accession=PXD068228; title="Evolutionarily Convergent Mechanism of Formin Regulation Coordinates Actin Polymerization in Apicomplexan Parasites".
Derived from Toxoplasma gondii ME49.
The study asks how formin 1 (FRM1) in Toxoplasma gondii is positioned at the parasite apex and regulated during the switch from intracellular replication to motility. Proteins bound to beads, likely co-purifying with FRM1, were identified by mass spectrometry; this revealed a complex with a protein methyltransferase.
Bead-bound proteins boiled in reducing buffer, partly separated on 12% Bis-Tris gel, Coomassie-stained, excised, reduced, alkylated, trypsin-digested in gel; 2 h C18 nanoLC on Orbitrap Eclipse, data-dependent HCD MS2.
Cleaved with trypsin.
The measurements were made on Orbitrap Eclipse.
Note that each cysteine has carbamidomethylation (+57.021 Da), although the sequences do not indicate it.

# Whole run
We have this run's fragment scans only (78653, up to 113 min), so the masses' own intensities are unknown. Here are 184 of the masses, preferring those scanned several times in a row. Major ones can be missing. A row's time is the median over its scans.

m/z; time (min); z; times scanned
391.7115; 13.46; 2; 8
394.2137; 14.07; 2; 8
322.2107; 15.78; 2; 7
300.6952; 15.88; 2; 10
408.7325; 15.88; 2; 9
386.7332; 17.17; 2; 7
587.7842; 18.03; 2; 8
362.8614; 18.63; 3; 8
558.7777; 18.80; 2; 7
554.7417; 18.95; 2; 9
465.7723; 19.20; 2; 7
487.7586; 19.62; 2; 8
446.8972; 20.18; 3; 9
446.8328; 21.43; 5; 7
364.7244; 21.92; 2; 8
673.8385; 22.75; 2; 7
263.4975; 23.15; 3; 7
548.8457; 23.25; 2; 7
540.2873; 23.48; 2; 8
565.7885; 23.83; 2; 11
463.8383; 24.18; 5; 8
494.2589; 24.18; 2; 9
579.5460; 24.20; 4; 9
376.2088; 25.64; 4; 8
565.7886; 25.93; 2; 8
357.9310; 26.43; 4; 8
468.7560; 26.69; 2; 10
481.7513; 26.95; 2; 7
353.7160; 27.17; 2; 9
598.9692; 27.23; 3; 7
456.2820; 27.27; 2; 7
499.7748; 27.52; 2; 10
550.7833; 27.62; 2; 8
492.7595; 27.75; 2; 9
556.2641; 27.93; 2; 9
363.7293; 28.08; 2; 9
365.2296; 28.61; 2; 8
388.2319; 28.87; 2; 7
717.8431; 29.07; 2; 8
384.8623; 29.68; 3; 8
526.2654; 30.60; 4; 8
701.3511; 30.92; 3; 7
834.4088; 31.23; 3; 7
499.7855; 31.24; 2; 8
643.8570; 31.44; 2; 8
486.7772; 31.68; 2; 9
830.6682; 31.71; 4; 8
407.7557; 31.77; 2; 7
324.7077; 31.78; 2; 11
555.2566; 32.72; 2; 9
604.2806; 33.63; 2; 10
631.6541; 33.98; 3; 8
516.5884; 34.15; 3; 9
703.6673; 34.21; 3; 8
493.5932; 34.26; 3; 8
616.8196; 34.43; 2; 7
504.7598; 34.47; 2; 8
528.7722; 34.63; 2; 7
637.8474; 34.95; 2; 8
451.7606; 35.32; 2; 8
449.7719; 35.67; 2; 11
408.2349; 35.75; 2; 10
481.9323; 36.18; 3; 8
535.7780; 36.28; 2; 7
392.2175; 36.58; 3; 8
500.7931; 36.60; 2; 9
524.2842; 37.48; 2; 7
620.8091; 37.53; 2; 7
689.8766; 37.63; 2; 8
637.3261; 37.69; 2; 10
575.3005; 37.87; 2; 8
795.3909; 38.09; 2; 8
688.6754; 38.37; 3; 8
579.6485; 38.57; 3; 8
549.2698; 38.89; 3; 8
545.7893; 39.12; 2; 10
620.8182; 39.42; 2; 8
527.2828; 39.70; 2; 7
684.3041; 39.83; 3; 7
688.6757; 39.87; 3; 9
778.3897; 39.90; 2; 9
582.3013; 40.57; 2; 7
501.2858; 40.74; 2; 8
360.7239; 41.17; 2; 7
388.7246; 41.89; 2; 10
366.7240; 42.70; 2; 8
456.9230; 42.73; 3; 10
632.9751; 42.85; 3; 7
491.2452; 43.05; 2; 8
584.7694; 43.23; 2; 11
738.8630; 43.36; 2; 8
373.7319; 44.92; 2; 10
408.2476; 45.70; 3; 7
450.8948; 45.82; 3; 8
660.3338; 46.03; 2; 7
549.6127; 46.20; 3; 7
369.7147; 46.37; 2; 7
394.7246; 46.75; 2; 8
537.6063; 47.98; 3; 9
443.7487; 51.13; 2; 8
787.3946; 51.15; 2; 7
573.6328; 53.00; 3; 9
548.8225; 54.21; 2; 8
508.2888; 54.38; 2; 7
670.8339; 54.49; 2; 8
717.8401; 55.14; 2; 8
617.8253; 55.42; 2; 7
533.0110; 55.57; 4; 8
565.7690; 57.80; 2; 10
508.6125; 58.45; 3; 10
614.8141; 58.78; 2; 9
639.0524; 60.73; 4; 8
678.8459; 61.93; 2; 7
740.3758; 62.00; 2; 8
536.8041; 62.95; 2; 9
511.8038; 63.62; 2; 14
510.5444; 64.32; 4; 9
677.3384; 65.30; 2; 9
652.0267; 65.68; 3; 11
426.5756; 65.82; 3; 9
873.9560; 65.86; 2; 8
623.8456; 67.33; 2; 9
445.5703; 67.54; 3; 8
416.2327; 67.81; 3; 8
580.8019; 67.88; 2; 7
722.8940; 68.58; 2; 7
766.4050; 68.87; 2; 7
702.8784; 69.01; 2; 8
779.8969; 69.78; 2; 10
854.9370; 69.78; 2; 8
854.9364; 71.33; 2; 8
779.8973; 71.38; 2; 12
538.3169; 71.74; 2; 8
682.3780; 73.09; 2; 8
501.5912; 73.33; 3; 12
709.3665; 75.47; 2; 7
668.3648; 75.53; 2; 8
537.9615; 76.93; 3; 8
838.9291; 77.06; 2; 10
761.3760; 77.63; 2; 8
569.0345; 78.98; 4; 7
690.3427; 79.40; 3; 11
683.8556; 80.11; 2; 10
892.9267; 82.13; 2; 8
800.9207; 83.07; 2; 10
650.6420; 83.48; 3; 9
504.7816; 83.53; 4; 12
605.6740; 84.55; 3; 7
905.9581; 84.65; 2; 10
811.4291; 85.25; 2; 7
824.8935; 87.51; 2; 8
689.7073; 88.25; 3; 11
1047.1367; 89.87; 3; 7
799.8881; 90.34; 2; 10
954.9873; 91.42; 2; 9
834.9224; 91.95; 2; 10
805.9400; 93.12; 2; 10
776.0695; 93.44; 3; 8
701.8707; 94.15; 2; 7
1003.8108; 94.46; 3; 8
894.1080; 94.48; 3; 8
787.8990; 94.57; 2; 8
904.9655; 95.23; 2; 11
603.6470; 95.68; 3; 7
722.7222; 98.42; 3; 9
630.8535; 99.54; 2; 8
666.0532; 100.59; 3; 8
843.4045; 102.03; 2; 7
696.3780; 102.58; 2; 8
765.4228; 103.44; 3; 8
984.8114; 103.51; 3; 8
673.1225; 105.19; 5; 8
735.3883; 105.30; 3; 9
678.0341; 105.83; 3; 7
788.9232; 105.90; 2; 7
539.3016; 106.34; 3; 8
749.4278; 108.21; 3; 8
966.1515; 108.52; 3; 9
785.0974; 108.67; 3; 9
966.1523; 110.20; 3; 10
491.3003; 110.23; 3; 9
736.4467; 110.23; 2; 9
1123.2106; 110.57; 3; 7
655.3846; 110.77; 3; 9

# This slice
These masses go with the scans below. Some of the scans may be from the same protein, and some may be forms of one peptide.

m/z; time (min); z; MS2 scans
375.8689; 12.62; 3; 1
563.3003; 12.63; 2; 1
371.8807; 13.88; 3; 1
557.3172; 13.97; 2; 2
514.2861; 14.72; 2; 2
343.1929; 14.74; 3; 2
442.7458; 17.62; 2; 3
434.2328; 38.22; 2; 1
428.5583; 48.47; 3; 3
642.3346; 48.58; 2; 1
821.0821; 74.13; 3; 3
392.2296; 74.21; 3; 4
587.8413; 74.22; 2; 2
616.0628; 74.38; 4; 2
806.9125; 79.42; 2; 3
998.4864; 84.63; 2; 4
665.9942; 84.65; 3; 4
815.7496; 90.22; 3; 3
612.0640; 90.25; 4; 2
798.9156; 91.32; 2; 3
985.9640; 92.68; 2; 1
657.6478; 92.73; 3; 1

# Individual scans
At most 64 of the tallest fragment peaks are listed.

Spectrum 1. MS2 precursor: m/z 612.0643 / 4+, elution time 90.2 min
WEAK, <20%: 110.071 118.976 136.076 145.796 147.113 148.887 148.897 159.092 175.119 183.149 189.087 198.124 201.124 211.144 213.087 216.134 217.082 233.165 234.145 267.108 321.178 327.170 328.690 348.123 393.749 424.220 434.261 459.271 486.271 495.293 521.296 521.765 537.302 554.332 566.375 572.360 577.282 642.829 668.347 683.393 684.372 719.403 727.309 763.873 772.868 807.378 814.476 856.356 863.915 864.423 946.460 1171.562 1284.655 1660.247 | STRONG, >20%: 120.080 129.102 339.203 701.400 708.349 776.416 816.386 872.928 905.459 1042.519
Top hit: SKPLQFISEMLEHEGPTSLSSK
Confidence: secure, 99%
Identified fragments:
m/z 147.113: y1
m/z 234.145: y2
m/z 321.178: y3
m/z 434.261: y4
m/z 521.296: y5
m/z 719.403: y7
m/z 776.416: y8
m/z 905.459: y9
m/z 1042.519: y10
m/z 521.765: y10^2
m/z 1171.562: y11
m/z 1284.655: y12
m/z 642.829: y12^2
m/z 708.349: y13^2
m/z 772.868: y14^2
m/z 816.386: y15^2
m/z 872.928: y16^2
m/z 946.460: y17^2
m/z 216.134: b2
m/z 554.332: b5
m/z 701.400: b6
m/z 814.476: b7
m/z 129.102: y1-H2O
m/z 577.282: y11-H2O^2
m/z 807.378: y15-H2O^2
m/z 198.124: b2-H2O
m/z 537.302: b5-NH3
m/z 683.393: b6-H2O
m/z 684.372: b6-NH3
m/z 183.149: internal PL-CO
m/z 189.087: internal TS
m/z 201.124: internal IS
m/z 211.144: internal PL
m/z 217.082: internal SE
m/z 267.108: internal EH
m/z 339.203: internal PLQ
m/z 348.123: internal SEM
m/z 486.271: internal PLQF
m/z 110.071: immonium H
m/z 120.080: immonium F

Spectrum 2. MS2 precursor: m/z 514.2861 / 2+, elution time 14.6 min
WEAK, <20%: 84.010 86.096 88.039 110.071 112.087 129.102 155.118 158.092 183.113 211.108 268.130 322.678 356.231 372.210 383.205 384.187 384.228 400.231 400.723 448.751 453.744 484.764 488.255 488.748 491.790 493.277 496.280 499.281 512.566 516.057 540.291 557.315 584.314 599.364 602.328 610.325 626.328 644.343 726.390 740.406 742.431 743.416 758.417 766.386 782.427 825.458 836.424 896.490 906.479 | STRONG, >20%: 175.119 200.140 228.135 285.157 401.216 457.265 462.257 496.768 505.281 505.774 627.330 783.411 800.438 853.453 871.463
Top hit: NLGVSRPER
Confidence: secure, 99%
Identified fragments:
m/z 175.119: y1
m/z 401.216: y3
m/z 557.315: y4
m/z 644.343: y5
m/z 322.678: y5^2
m/z 743.416: y6
m/z 372.210: y6^2
m/z 800.438: y7
m/z 400.723: y7^2
m/z 457.265: y8^2
m/z 228.135: b2
m/z 285.157: b3
m/z 384.228: b4
m/z 853.453: b8
m/z 158.092: y1-NH3
m/z 383.205: y3-H2O
m/z 384.187: y3-NH3
m/z 540.291: y4-NH3
m/z 726.390: y6-NH3
m/z 782.427: y7-H2O
m/z 783.411: y7-NH3
m/z 896.490: y8-NH3
m/z 448.751: y8-NH3^2
m/z 211.108: b2-NH3
m/z 268.130: b3-NH3
m/z 836.424: b8-NH3
m/z 200.140: a2
m/z 356.231: a4
m/z 825.458: a8
m/z 505.281: p-H2O^2
m/z 505.774: p-NH3^2
m/z 400.231: internal GVSR
m/z 86.096: immonium L/I
m/z 112.087: immonium R-NH3

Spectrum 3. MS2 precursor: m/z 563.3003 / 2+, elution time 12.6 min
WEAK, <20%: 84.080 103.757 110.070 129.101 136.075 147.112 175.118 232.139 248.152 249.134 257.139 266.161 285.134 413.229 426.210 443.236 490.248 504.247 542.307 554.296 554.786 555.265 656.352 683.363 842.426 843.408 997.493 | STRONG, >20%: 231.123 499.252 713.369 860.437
Top hit: KHFGNVPNGR
Confidence: secure, 99%
Identified fragments:
m/z 175.118: y1
m/z 232.139: y2
m/z 443.236: y4
m/z 542.307: y5
m/z 656.352: y6
m/z 713.369: y7
m/z 860.437: y8
m/z 997.493: y9
m/z 499.252: y9^2
m/z 266.161: b2
m/z 413.229: b3
m/z 683.363: b6
m/z 426.210: y4-NH3
m/z 843.408: y8-NH3
m/z 248.152: b2-H2O
m/z 249.134: b2-NH3
m/z 554.296: p-H2O^2
m/z 554.786: p-NH3^2
m/z 257.139: internal HF-CO
m/z 285.134: internal HF
m/z 84.080: immonium K-NH3
m/z 110.070: immonium H

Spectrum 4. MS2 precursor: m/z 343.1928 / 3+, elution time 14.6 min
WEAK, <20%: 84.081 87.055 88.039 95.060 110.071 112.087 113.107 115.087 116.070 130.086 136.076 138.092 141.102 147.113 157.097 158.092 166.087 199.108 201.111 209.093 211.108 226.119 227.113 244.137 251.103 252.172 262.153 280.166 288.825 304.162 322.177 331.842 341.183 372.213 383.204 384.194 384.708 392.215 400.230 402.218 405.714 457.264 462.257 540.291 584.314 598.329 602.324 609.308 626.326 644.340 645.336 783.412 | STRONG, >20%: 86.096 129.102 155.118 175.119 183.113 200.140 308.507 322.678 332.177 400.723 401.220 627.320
Same neutral mass as scan 2, in a different charge state and at about the same time. Shared peaks include that scan's y1, y3, y5^2, y6^2, y7^2 and y8^2.
Top hit: NLGVSRPER
Confidence: secure, 99%
Identified fragments:
m/z 175.119: y1
m/z 304.162: y2
m/z 401.220: y3
m/z 201.111: y3^2
m/z 322.678: y5^2
m/z 372.213: y6^2
m/z 400.723: y7^2
m/z 457.264: y8^2
m/z 158.092: y1-NH3
m/z 383.204: y3-H2O
m/z 540.291: y4-NH3
m/z 627.320: y5-NH3
m/z 783.412: y7-NH3
m/z 392.215: y7-NH3^2
m/z 211.108: b2-NH3
m/z 87.055: a1
m/z 200.140: a2
m/z 129.102: internal GV-CO
m/z 157.097: internal GV
m/z 400.230: internal GVSR
m/z 86.096: immonium L/I
m/z 112.087: immonium R-NH3

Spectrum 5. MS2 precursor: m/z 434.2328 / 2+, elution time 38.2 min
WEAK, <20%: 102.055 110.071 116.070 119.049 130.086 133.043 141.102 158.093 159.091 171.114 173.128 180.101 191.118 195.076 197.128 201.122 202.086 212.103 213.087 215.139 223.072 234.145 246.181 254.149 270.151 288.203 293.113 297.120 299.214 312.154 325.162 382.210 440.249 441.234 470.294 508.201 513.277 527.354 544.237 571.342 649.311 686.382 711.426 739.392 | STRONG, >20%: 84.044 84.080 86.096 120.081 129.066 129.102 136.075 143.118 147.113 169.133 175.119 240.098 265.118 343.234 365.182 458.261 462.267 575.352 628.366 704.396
Top hit: (-17.03)-QQGIDPVK
Confidence: secure, 99%
Identified fragments:
m/z 147.113: y1
m/z 246.181: y2
m/z 343.234: y3
m/z 458.261: y4
m/z 571.342: y5
m/z 628.366: y6
m/z 240.098: b2
m/z 297.120: b3
m/z 129.102: y1-H2O
m/z 130.086: y1-NH3
m/z 440.249: y4-H2O
m/z 441.234: y4-NH3
m/z 739.392: y7-NH3
m/z 223.072: b2-NH3
m/z 508.201: b5-NH3
m/z 84.044: a1
m/z 212.103: a2
m/z 143.118: internal GI-CO
m/z 169.133: internal PV-CO
m/z 171.114: internal GI
m/z 197.128: internal PV
m/z 213.087: internal DP
m/z 312.154: internal DPV
m/z 84.080: immonium K-NH3
m/z 86.096: immonium L/I

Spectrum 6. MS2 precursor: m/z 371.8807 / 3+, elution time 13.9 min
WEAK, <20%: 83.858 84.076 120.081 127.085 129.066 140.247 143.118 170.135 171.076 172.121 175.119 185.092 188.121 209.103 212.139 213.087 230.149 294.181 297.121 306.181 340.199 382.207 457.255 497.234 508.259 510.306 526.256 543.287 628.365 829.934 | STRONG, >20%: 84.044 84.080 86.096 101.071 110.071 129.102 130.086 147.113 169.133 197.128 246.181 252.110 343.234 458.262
Relative to scan 5, the neutral mass is about 246.17 Da heavier. Shared peaks include scan 5's y1, y2, y3, y4 and y6. Shifted by that mass: scan 5's b3 to 543.287 (b5 here).
Top hit: TKQQGIDPVK
Confidence: secure, 99%
Identified fragments:
m/z 147.113: y1
m/z 246.181: y2
m/z 343.234: y3
m/z 172.121: y3^2
m/z 458.262: y4
m/z 628.365: y6
m/z 230.149: b2
m/z 543.287: b5
m/z 129.102: y1-H2O
m/z 130.086: y1-NH3
m/z 212.139: b2-H2O
m/z 340.199: b3-H2O
m/z 526.256: b5-NH3
m/z 169.133: internal PV-CO
m/z 185.092: internal DP-CO
m/z 197.128: internal PV
m/z 213.087: internal DP
m/z 84.044: immonium Q-NH3
m/z 84.080: immonium K-NH3
m/z 86.096: immonium L/I
m/z 101.071: immonium Q
m/z 170.135: internal PV-CO iso1

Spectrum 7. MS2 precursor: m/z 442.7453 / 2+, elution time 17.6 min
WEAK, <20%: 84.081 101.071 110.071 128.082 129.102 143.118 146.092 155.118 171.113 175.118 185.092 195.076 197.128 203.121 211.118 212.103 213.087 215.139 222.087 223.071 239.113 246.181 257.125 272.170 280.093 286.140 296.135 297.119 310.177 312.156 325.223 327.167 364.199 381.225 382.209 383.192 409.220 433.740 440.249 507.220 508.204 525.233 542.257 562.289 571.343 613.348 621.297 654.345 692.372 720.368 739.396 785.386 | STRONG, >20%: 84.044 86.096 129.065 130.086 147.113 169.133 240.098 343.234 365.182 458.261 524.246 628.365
Compared with scan 5, this peptide measures about 17.02 Da heavier. Recurring here: that scan's y1, y2, y3, y4, y5 and y6. Moved by the same mass: scan 5's b2 to 257.125.
Top hit: QQGIDPVK
Confidence: secure, 99%
Identified fragments:
m/z 147.113: y1
m/z 246.181: y2
m/z 343.234: y3
m/z 458.261: y4
m/z 571.343: y5
m/z 628.365: y6
m/z 257.125: b2
m/z 542.257: b5
m/z 129.102: y1-H2O
m/z 130.086: y1-NH3
m/z 325.223: y3-H2O
m/z 440.249: y4-H2O
m/z 739.396: y7-NH3
m/z 239.113: b2-H2O
m/z 240.098: b2-NH3
m/z 296.135: b3-H2O
m/z 297.119: b3-NH3
m/z 409.220: b4-H2O
m/z 524.246: b5-H2O
m/z 525.233: b5-NH3
m/z 621.297: b6-H2O
m/z 720.368: b7-H2O
m/z 101.071: a1
m/z 433.740: p-H2O^2
m/z 143.118: internal GI-CO
m/z 169.133: internal PV-CO
m/z 171.113: internal GI
m/z 185.092: internal DP-CO
m/z 197.128: internal PV
m/z 213.087: internal DP
m/z 286.140: internal GID
m/z 312.156: internal DPV
m/z 383.192: internal GIDP
m/z 84.044: immonium Q-NH3
m/z 84.081: immonium K-NH3
m/z 86.096: immonium L/I

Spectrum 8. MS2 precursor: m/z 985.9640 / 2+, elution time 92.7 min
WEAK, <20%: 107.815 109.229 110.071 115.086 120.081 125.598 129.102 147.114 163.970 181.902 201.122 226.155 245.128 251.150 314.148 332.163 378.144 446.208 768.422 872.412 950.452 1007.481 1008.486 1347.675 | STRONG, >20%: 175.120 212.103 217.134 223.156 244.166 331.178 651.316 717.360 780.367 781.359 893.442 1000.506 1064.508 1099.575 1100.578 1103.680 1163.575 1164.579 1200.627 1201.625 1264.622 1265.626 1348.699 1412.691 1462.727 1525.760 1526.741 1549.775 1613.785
Top hit: GGPFSNFTVGNLESLM(+15.99)ER
Confidence: secure, 99%
Identified fragments:
m/z 175.120: y1
m/z 651.316: y5
m/z 780.367: y6
m/z 893.442: y7
m/z 1007.481: y8
m/z 1064.508: y9
m/z 1163.575: y10
m/z 1264.622: y11
m/z 1525.760: y13
m/z 212.103: b3
m/z 446.208: b5
m/z 1000.506: y9-CH4SO
m/z 1099.575: y10-CH4SO
m/z 1200.627: y11-CH4SO
m/z 332.163: internal PFS
m/z 120.081: immonium F
m/z 1008.486: y8 iso1
m/z 1164.579: y10 iso1
m/z 1265.626: y11 iso1

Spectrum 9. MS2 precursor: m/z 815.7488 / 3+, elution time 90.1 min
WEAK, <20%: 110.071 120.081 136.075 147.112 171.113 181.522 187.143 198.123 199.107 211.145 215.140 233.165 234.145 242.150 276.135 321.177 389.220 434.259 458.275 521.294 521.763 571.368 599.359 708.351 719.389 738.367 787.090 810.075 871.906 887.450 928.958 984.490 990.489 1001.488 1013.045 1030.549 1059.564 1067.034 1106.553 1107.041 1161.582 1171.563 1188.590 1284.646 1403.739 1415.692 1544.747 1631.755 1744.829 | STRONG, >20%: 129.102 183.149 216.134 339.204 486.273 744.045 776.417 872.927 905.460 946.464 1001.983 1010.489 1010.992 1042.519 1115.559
Same neutral mass as scan 1, in a different charge state and at about the same time. Recurring here: scan 1's y9, y10, y10^2, y11, y12, y13^2, y16^2 and y17^2.
Top hit: SKPLQFISEMLEHEGPTSLSSK
Confidence: secure, 99%
Identified fragments:
m/z 147.112: y1
m/z 234.145: y2
m/z 321.177: y3
m/z 434.259: y4
m/z 521.294: y5
m/z 719.389: y7
m/z 776.417: y8
m/z 905.460: y9
m/z 1042.519: y10
m/z 521.763: y10^2
m/z 1171.563: y11
m/z 1284.646: y12
m/z 1415.692: y13
m/z 708.351: y13^2
m/z 1544.747: y14
m/z 1631.755: y15
m/z 1744.829: y16
m/z 872.927: y16^2
m/z 946.464: y17^2
m/z 1010.489: y18^2
m/z 1067.034: y19^2
m/z 1115.559: y20^2
m/z 744.045: y20^3
m/z 216.134: b2
m/z 1030.549: b9
m/z 1403.739: b12
m/z 1106.553: b20^2
m/z 129.102: y1-H2O
m/z 887.450: y9-H2O
m/z 1001.488: y18-H2O^2
m/z 1001.983: y18-NH3^2
m/z 1107.041: y20-NH3^2
m/z 198.123: b2-H2O
m/z 199.107: b2-NH3
m/z 810.075: p-NH3^3
m/z 183.149: internal PL-CO
m/z 211.145: internal PL
m/z 242.150: internal LQ
m/z 276.135: internal QF
m/z 339.204: internal PLQ
m/z 389.220: internal LQF
m/z 486.273: internal PLQF
m/z 599.359: internal PLQFI
m/z 110.071: immonium H
m/z 120.081: immonium F
m/z 1010.992: y18^2 iso1

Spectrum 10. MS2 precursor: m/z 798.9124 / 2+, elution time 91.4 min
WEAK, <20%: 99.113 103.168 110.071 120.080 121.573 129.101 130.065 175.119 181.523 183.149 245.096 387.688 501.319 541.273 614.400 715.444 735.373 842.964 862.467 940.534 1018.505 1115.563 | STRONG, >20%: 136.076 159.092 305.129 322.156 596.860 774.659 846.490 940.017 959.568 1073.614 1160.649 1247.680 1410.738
Top hit: WYSSNLMTLAVVGR
Confidence: secure, 99%
Identified fragments:
m/z 175.119: y1
m/z 501.319: y5
m/z 614.400: y6
m/z 715.444: y7
m/z 846.490: y8
m/z 959.568: y9
m/z 1073.614: y10
m/z 1160.649: y11
m/z 1247.680: y12
m/z 1410.738: y13
m/z 322.156: a2
m/z 136.076: immonium Y
m/z 159.092: immonium W

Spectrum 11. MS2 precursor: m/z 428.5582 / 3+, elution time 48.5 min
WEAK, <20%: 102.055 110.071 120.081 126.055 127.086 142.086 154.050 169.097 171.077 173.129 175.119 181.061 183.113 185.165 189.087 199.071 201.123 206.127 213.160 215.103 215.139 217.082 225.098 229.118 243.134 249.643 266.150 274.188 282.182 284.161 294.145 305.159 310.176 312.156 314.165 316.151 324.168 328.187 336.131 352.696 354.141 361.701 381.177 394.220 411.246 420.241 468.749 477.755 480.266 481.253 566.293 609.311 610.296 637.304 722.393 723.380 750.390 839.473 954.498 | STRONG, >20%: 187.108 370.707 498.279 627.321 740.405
Top hit: ESLDVLESHVR
Confidence: secure, 99%
Identified fragments:
m/z 175.119: y1
m/z 274.188: y2
m/z 411.246: y3
m/z 206.127: y3^2
m/z 498.279: y4
m/z 249.643: y4^2
m/z 627.321: y5
m/z 314.165: y5^2
m/z 740.405: y6
m/z 370.707: y6^2
m/z 839.473: y7
m/z 420.241: y7^2
m/z 954.498: y8
m/z 477.755: y8^2
m/z 217.082: b2
m/z 394.220: y3-NH3
m/z 480.266: y4-H2O
m/z 481.253: y4-NH3
m/z 609.311: y5-H2O
m/z 610.296: y5-NH3
m/z 305.159: y5-H2O^2
m/z 722.393: y6-H2O
m/z 723.380: y6-NH3
m/z 361.701: y6-H2O^2
m/z 468.749: y8-H2O^2
m/z 199.071: b2-H2O
m/z 312.156: b3-H2O
m/z 102.055: a1
m/z 189.087: a2
m/z 173.129: internal SL-CO
m/z 183.113: internal SL-H2O
m/z 185.165: internal VL-CO
m/z 187.108: internal DV-CO
m/z 201.123: internal SL
m/z 213.160: internal VL
m/z 215.103: internal DV
m/z 215.139: internal LE-CO
m/z 225.098: internal SH
m/z 229.118: internal LD
m/z 243.134: internal LE
m/z 316.151: internal SLD
m/z 324.168: internal SHV
m/z 328.187: internal LDV
m/z 336.131: internal ESH-H2O
m/z 354.141: internal ESH
m/z 110.071: immonium H

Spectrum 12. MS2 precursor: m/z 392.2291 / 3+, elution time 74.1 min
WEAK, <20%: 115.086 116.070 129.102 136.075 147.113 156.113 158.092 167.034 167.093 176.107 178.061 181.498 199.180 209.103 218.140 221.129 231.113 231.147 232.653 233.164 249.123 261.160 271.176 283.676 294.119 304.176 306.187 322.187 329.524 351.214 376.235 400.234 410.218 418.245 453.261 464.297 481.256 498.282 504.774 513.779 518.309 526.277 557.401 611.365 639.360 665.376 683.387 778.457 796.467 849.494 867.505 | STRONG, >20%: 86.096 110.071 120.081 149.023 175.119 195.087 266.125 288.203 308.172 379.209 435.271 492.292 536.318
Top hit: IGHALFTFLR
Confidence: secure, 99%
Identified fragments:
m/z 175.119: y1
m/z 288.203: y2
m/z 435.271: y3
m/z 218.140: y3^2
m/z 536.318: y4
m/z 683.387: y5
m/z 796.467: y6
m/z 867.505: y7
m/z 308.172: b3
m/z 379.209: b4
m/z 492.292: b5
m/z 639.360: b6
m/z 158.092: y1-NH3
m/z 271.176: y2-NH3
m/z 418.245: y3-NH3
m/z 518.309: y4-H2O
m/z 665.376: y5-H2O
m/z 778.457: y6-H2O
m/z 849.494: y7-H2O
m/z 351.214: a4
m/z 464.297: a5
m/z 611.365: a6
m/z 167.093: internal GH-CO
m/z 195.087: internal GH
m/z 209.103: internal HA
m/z 221.129: internal FT-CO
m/z 231.113: internal FT-H2O
m/z 233.164: internal LF-CO
m/z 249.123: internal FT
m/z 261.160: internal LF
m/z 266.125: internal GHA
m/z 322.187: internal HAL
m/z 86.096: immonium L/I
m/z 110.071: immonium H
m/z 120.081: immonium F

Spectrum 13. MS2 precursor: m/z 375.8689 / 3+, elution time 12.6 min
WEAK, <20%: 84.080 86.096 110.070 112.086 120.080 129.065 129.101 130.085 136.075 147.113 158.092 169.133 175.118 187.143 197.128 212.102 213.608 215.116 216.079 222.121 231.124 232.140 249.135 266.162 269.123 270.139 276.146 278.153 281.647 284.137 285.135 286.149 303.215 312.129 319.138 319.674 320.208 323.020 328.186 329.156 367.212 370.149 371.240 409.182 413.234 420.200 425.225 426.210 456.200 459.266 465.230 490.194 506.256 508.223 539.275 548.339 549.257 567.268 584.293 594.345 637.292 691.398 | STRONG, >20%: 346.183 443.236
Same neutral mass as scan 3, at another charge and at about the same time. Shared peaks include scan 3's b2, b3, y1, y2 and y4.
Top hit: KHFGNVPNGR
Confidence: secure, 99%
Identified fragments:
m/z 175.118: y1
m/z 232.140: y2
m/z 346.183: y3
m/z 443.236: y4
m/z 222.121: y4^2
m/z 266.162: b2
m/z 413.234: b3
m/z 584.293: b5
m/z 158.092: y1-NH3
m/z 215.116: y2-NH3
m/z 329.156: y3-NH3
m/z 425.225: y4-H2O
m/z 426.210: y4-NH3
m/z 213.608: y4-NH3^2
m/z 249.135: b2-NH3
m/z 567.268: b5-NH3
m/z 284.137: b5-NH3^2
m/z 169.133: internal VP-CO
m/z 197.128: internal VP
m/z 212.102: internal PN
m/z 269.123: internal PNG
m/z 285.135: internal HF
m/z 319.138: internal FGN
m/z 456.200: internal HFGN
m/z 84.080: immonium K-NH3
m/z 110.070: immonium H
m/z 112.086: immonium R-NH3
m/z 120.080: immonium F

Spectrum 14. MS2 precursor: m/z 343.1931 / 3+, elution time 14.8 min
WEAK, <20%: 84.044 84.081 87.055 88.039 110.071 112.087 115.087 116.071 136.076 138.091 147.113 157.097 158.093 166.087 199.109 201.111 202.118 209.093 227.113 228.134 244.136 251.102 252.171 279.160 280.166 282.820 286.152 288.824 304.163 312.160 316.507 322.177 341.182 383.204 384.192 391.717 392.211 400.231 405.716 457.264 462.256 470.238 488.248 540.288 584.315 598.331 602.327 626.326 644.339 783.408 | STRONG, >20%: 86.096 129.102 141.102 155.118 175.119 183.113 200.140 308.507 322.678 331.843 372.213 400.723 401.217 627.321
The same neutral mass as scan 2, in a different charge state and at about the same time. The peaks in common include scan 2's b2, y1, y3, y5^2, y6^2, y7^2 and y8^2.
Top hit: NLGVSRPER
Confidence: secure, 99%
Identified fragments:
m/z 175.119: y1
m/z 304.163: y2
m/z 401.217: y3
m/z 201.111: y3^2
m/z 279.160: y4^2
m/z 322.678: y5^2
m/z 372.213: y6^2
m/z 400.723: y7^2
m/z 457.264: y8^2
m/z 228.134: b2
m/z 158.093: y1-NH3
m/z 286.152: y2-H2O
m/z 383.204: y3-H2O
m/z 384.192: y3-NH3
m/z 540.288: y4-NH3
m/z 627.321: y5-NH3
m/z 783.408: y7-NH3
m/z 391.717: y7-H2O^2
m/z 392.211: y7-NH3^2
m/z 87.055: a1
m/z 200.140: a2
m/z 129.102: internal GV-CO
m/z 157.097: internal GV
m/z 400.231: internal GVSR
m/z 470.238: internal SRPE
m/z 84.044: immonium E-H2O
m/z 86.096: immonium L/I
m/z 112.087: immonium R-NH3

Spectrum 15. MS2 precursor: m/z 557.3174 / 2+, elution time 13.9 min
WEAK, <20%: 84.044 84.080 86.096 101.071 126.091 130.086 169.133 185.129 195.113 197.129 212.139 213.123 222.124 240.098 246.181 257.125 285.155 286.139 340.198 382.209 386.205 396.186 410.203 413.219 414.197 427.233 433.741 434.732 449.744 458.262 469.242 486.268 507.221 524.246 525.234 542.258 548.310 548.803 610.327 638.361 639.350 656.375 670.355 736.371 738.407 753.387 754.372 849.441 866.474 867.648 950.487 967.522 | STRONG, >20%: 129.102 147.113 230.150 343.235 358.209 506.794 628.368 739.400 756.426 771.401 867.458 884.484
The same neutral mass as scan 6, in a different charge state and at about the same time. Shared peaks include scan 6's b2, y1, y2, y3, y4 and y6.
Top hit: TKQQGIDPVK
Confidence: secure, 99%
Identified fragments:
m/z 147.113: y1
m/z 246.181: y2
m/z 343.235: y3
m/z 458.262: y4
m/z 628.368: y6
m/z 756.426: y7
m/z 884.484: y8
m/z 506.794: y9^2
m/z 230.150: b2
m/z 358.209: b3
m/z 486.268: b4
m/z 656.375: b6
m/z 771.401: b7
m/z 386.205: b7^2
m/z 434.732: b8^2
m/z 967.522: b9
m/z 129.102: y1-H2O
m/z 130.086: y1-NH3
m/z 739.400: y7-NH3
m/z 866.474: y8-H2O
m/z 867.458: y8-NH3
m/z 433.741: y8-H2O^2
m/z 212.139: b2-H2O
m/z 213.123: b2-NH3
m/z 340.198: b3-H2O
m/z 469.242: b4-NH3
m/z 638.361: b6-H2O
m/z 639.350: b6-NH3
m/z 753.387: b7-H2O
m/z 754.372: b7-NH3
m/z 950.487: b9-NH3
m/z 548.310: p-H2O^2
m/z 548.803: p-NH3^2
m/z 169.133: internal PV-CO
m/z 197.129: internal PV
m/z 257.125: internal QQ
m/z 286.139: internal GID
m/z 414.197: internal QGID
m/z 427.233: internal QQGI
m/z 84.044: immonium Q-NH3
m/z 84.080: immonium K-NH3
m/z 86.096: immonium L/I
m/z 101.071: immonium Q

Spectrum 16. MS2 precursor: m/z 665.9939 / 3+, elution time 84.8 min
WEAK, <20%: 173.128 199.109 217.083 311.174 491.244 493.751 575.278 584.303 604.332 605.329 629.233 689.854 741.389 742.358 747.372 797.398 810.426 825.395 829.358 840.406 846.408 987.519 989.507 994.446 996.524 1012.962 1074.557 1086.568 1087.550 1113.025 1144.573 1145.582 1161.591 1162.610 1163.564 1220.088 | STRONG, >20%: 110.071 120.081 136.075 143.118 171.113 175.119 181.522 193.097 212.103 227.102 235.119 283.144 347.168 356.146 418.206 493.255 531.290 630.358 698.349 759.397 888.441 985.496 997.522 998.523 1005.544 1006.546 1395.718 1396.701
Top hit: AVEGLNYYTPEEVIAGDR
Confidence: secure, 99%
Identified fragments:
m/z 175.119: y1
m/z 347.168: y3
m/z 418.206: y4
m/z 531.290: y5
m/z 630.358: y6
m/z 759.397: y7
m/z 888.441: y8
m/z 985.496: y9
m/z 493.255: y9^2
m/z 171.113: b2
m/z 584.303: b6
m/z 747.372: b7
m/z 741.389: y7-H2O
m/z 840.406: y15-NH3^2
m/z 994.446: b9-NH3
m/z 143.118: a2
m/z 199.109: internal TP
m/z 227.102: internal PE
m/z 356.146: internal PEE
m/z 136.075: immonium Y

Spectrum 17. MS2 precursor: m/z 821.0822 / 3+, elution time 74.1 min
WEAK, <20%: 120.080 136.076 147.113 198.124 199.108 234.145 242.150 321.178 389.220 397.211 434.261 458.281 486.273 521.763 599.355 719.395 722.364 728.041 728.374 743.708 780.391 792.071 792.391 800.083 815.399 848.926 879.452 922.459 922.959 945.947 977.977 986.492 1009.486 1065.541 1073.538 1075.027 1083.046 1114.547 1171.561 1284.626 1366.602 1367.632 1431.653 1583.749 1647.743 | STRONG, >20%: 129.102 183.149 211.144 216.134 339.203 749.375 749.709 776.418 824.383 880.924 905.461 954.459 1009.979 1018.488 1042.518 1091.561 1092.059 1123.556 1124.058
Against scan 1, this peptide measures about 16.00 Da heavier. The peaks in common include scan 1's y3, y4, y7, y8, y9, y10, y10^2 and y11. Moved by the same mass, divided by the ion's charge: that scan's y15^2 to 824.383, y16^2 to 880.924, y17^2 to 954.459.
Top hit: SKPLQFISEM(+15.99)LEHEGPTSLSSK
Confidence: secure, 99%
Identified fragments:
m/z 147.113: y1
m/z 234.145: y2
m/z 321.178: y3
m/z 434.261: y4
m/z 719.395: y7
m/z 776.418: y8
m/z 905.461: y9
m/z 1042.518: y10
m/z 521.763: y10^2
m/z 1171.561: y11
m/z 1647.743: y15
m/z 824.383: y15^2
m/z 880.924: y16^2
m/z 954.459: y17^2
m/z 1018.488: y18^2
m/z 1075.027: y19^2
m/z 1123.556: y20^2
m/z 749.375: y20^3
m/z 792.071: y21^3
m/z 216.134: b2
m/z 1114.547: b20^2
m/z 129.102: y1-H2O
m/z 1583.749: y15-CH4SO
m/z 848.926: y16-CH4SO^2
m/z 922.459: y17-CH4SO^2
m/z 945.947: y17-NH3^2
m/z 986.492: y18-CH4SO^2
m/z 1009.486: y18-H2O^2
m/z 1009.979: y18-NH3^2
m/z 1091.561: y20-CH4SO^2
m/z 198.124: b2-H2O
m/z 199.108: b2-NH3
m/z 815.399: p-NH3^3
m/z 183.149: internal PL-CO
m/z 211.144: internal PL
m/z 242.150: internal LQ
m/z 339.203: internal PLQ
m/z 389.220: internal LQF
m/z 486.273: internal PLQF
m/z 599.355: internal PLQFI
m/z 120.080: immonium F
m/z 749.709: y20^3 iso1
m/z 922.959: y17-CH4SO^2 iso1
m/z 1092.059: y20-CH4SO^2 iso1
m/z 1124.058: y20^2 iso1

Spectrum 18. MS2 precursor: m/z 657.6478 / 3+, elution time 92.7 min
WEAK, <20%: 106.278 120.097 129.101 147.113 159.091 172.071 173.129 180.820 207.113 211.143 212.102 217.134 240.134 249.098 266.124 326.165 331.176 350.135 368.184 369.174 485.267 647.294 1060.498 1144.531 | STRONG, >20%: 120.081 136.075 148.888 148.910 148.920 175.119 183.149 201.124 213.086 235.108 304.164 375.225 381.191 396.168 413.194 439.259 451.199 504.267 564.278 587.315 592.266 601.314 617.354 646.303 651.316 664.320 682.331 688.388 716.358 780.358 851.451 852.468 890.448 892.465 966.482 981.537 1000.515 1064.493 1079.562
Same neutral mass as scan 8, in a different charge state and at about the same time. Shared peaks include scan 8's b3, y1, y5, y6 and y9.
Top hit: GGPFSNFTVGNLESLM(+15.99)ER
Confidence: probable, 90%
Identified fragments:
m/z 175.119: y1
m/z 304.164: y2
m/z 451.199: y3
m/z 564.278: y4
m/z 651.316: y5
m/z 326.165: y5^2
m/z 780.358: y6
m/z 1064.493: y9
m/z 212.102: b3
m/z 587.315: y5-CH4SO
m/z 716.358: y6-CH4SO
m/z 1000.515: y9-CH4SO
m/z 1060.498: b11-H2O
m/z 120.081: immonium F

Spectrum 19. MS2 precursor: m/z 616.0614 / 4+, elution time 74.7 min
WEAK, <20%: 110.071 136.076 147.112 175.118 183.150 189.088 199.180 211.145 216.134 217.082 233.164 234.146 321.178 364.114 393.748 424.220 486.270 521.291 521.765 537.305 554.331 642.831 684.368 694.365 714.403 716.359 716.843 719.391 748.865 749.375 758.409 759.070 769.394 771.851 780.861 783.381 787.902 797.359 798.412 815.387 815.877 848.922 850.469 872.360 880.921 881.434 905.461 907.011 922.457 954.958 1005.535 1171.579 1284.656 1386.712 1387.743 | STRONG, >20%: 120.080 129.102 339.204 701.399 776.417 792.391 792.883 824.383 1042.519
The same neutral mass as scan 17, in a different charge state. Shared peaks include that scan's y8, y9, y10, y10^2, y11, y15^2, y16^2 and y20^3.
Top hit: SKPLQFISEM(+15.99)LEHEGPTSLSSK
Confidence: secure, 99%
Identified fragments:
m/z 147.112: y1
m/z 234.146: y2
m/z 321.178: y3
m/z 521.291: y5
m/z 719.391: y7
m/z 776.417: y8
m/z 905.461: y9
m/z 1042.519: y10
m/z 521.765: y10^2
m/z 1171.579: y11
m/z 1284.656: y12
m/z 642.831: y12^2
m/z 780.861: y14^2
m/z 824.383: y15^2
m/z 880.921: y16^2
m/z 749.375: y20^3
m/z 216.134: b2
m/z 554.331: b5
m/z 701.399: b6
m/z 129.102: y1-H2O
m/z 758.409: y8-H2O
m/z 748.865: y14-CH4SO^2
m/z 771.851: y14-H2O^2
m/z 815.387: y15-H2O^2
m/z 815.877: y15-NH3^2
m/z 848.922: y16-CH4SO^2
m/z 537.305: b5-NH3
m/z 684.368: b6-NH3
m/z 183.150: internal PL-CO
m/z 189.088: internal TS
m/z 211.145: internal PL
m/z 217.082: internal SE
m/z 339.204: internal PLQ
m/z 486.270: internal PLQF
m/z 110.071: immonium H
m/z 120.080: immonium F

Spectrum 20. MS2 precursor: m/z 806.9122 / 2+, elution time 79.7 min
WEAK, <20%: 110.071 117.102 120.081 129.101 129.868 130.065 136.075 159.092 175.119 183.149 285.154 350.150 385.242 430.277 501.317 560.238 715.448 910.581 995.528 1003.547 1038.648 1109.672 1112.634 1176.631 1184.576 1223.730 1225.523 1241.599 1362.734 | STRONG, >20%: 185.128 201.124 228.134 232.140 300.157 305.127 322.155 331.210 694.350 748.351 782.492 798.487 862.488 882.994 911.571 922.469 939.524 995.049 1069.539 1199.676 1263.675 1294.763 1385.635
Relative to scan 10, this peptide measures about 16.00 Da heavier. The peaks in common include scan 10's y1, y5 and y7. Shifted by that mass: that scan's y8 to 862.488, y11 to 1176.631, y12 to 1263.675.
Top hit: WYSSNLM(+15.99)TLAVVGR
Confidence: secure, 99%
Identified fragments:
m/z 175.119: y1
m/z 232.140: y2
m/z 331.210: y3
m/z 430.277: y4
m/z 501.317: y5
m/z 715.448: y7
m/z 862.488: y8
m/z 1176.631: y11
m/z 1263.675: y12
m/z 350.150: b2
m/z 798.487: y8-CH4SO
m/z 911.571: y9-CH4SO
m/z 1199.676: y12-CH4SO
m/z 1362.734: y13-CH4SO
m/z 322.155: a2
m/z 385.242: internal TLAV
m/z 136.075: immonium Y
m/z 159.092: immonium W
Another precursor seems to contribute: LADIQIDNQLANAQKPVLLANR/3 at m/z 806.79, with b2 185.128, b3 300.157, y7 782.492, y8 910.581, y9 1038.648, y11 1223.730, y12 1294.763

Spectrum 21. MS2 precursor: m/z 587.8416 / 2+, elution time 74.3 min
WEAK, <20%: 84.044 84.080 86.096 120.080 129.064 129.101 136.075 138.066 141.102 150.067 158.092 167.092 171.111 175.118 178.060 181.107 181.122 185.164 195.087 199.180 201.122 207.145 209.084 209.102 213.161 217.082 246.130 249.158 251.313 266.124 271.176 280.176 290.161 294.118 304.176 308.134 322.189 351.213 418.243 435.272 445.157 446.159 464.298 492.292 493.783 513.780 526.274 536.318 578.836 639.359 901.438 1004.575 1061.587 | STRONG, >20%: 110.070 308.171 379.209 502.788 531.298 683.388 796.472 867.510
Same neutral mass as scan 12, in a different charge state and at about the same time. The peaks in common include scan 12's b5, b6, y1, y3, y4, y5, y6 and y7.
Top hit: IGHALFTFLR
Confidence: secure, 99%
Identified fragments:
m/z 175.118: y1
m/z 435.272: y3
m/z 536.318: y4
m/z 683.388: y5
m/z 796.472: y6
m/z 867.510: y7
m/z 1004.575: y8
m/z 502.788: y8^2
m/z 1061.587: y9
m/z 531.298: y9^2
m/z 171.111: b2
m/z 308.171: b3
m/z 379.209: b4
m/z 492.292: b5
m/z 639.359: b6
m/z 158.092: y1-NH3
m/z 271.176: y2-NH3
m/z 418.243: y3-NH3
m/z 493.783: y8-H2O^2
m/z 290.161: b3-H2O
m/z 280.176: a3
m/z 351.213: a4
m/z 464.298: a5
m/z 578.836: p-H2O^2
m/z 167.092: internal GH-CO
m/z 181.107: internal HA-CO
m/z 195.087: internal GH
m/z 209.102: internal HA
m/z 266.124: internal GHA
m/z 322.189: internal HAL
m/z 86.096: immonium L/I
m/z 110.070: immonium H
m/z 120.080: immonium F

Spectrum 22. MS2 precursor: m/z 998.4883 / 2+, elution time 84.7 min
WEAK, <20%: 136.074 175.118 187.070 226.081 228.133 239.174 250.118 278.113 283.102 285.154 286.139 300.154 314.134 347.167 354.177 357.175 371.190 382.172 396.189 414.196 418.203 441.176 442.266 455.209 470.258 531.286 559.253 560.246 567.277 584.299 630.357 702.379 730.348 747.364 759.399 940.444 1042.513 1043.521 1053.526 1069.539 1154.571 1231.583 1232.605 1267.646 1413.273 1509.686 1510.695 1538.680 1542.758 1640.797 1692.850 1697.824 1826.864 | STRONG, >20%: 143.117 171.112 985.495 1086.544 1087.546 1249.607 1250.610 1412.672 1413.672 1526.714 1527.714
Same neutral mass as scan 16, at another charge and at about the same time. Recurring here: scan 16's b7, y1, y3, y4, y5, y6, y7 and y9.
Top hit: AVEGLNYYTPEEVIAGDR
Confidence: secure, 99%
Identified fragments:
m/z 175.118: y1
m/z 347.167: y3
m/z 418.203: y4
m/z 531.286: y5
m/z 630.357: y6
m/z 759.399: y7
m/z 985.495: y9
m/z 1086.544: y10
m/z 1249.607: y11
m/z 1412.672: y12
m/z 1526.714: y13
m/z 171.112: b2
m/z 300.154: b3
m/z 357.175: b4
m/z 470.258: b5
m/z 584.299: b6
m/z 747.364: b7
m/z 1231.583: y11-H2O
m/z 1509.686: y13-NH3
m/z 567.277: b6-NH3
m/z 730.348: b7-NH3
m/z 143.117: a2
m/z 442.266: a5
m/z 187.070: internal EG
m/z 228.133: internal LN
m/z 250.118: internal NY-CO
m/z 278.113: internal NY
m/z 285.154: internal GLN
m/z 286.139: internal VEG
m/z 414.196: internal EGLN
m/z 441.176: internal NYY
m/z 455.209: internal PEEV
m/z 136.074: immonium Y
m/z 1087.546: y10 iso1
m/z 1510.695: y13-NH3 iso1

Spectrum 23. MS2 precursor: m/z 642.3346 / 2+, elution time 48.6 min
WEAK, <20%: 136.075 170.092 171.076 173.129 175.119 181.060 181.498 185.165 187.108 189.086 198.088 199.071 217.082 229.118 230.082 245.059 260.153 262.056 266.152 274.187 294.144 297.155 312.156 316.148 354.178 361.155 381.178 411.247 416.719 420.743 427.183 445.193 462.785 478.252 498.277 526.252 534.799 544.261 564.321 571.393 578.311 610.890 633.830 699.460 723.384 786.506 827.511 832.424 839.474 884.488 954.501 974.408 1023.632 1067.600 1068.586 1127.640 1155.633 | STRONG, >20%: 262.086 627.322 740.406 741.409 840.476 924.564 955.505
Same neutral mass as scan 11, in a different charge state and at about the same time. Shared peaks include scan 11's y1, y2, y3, y4, y5, y6, y7 and y8.
Top hit: ESLDVLESHVR
Confidence: secure, 99%
Identified fragments:
m/z 175.119: y1
m/z 274.187: y2
m/z 411.247: y3
m/z 498.277: y4
m/z 627.322: y5
m/z 740.406: y6
m/z 839.474: y7
m/z 954.501: y8
m/z 217.082: b2
m/z 445.193: b4
m/z 544.261: b5
m/z 723.384: y6-NH3
m/z 199.071: b2-H2O
m/z 312.156: b3-H2O
m/z 427.183: b4-H2O
m/z 526.252: b5-H2O
m/z 189.086: a2
m/z 316.148: internal SLD

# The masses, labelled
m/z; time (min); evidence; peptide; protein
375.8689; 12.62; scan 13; KHFGNVPNGR; TLN1
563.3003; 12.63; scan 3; KHFGNVPNGR; TLN1
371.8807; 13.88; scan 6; TKQQGIDPVK; TLN1
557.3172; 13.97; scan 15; TKQQGIDPVK; TLN1
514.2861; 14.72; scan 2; NLGVSRPER; TLN1
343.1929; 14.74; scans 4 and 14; NLGVSRPER; TLN1
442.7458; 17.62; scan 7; QQGIDPVK; TLN1
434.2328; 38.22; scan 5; (-17.03)-QQGIDPVK; TLN1
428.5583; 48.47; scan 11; ESLDVLESHVR; TLN1
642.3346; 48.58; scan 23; ESLDVLESHVR; TLN1
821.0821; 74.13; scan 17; SKPLQFISEM(+15.99)LEHEGPTSLSSK; TLN1
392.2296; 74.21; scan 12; IGHALFTFLR; TLN1
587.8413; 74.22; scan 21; IGHALFTFLR; TLN1
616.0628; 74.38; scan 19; SKPLQFISEM(+15.99)LEHEGPTSLSSK; TLN1
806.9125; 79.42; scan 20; WYSSNLM(+15.99)TLAVVGR; TLN1
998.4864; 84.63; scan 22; AVEGLNYYTPEEVIAGDR; TLN1
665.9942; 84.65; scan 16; AVEGLNYYTPEEVIAGDR; TLN1
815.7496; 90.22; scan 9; SKPLQFISEMLEHEGPTSLSSK; TLN1
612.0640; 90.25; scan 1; SKPLQFISEMLEHEGPTSLSSK; TLN1
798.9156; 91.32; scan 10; WYSSNLMTLAVVGR; TLN1
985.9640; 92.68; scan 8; GGPFSNFTVGNLESLM(+15.99)ER; TLN1
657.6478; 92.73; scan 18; GGPFSNFTVGNLESLM(+15.99)ER; TLN1

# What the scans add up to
- Scans 1, 2, 3, 4, 5, 6, 7, 8, 9, 10, 11, 12, 13, 14, 15, 16, 17, 18, 19, 20, 21, 22 and 23: 10 peptides of Rhoptry metalloprotease toxolysin TLN1 (TLN1, S8G9G0). These scans cover residues 229-256, 265-299, 350-371, 413-431 and 460-477 of its 1645 residues.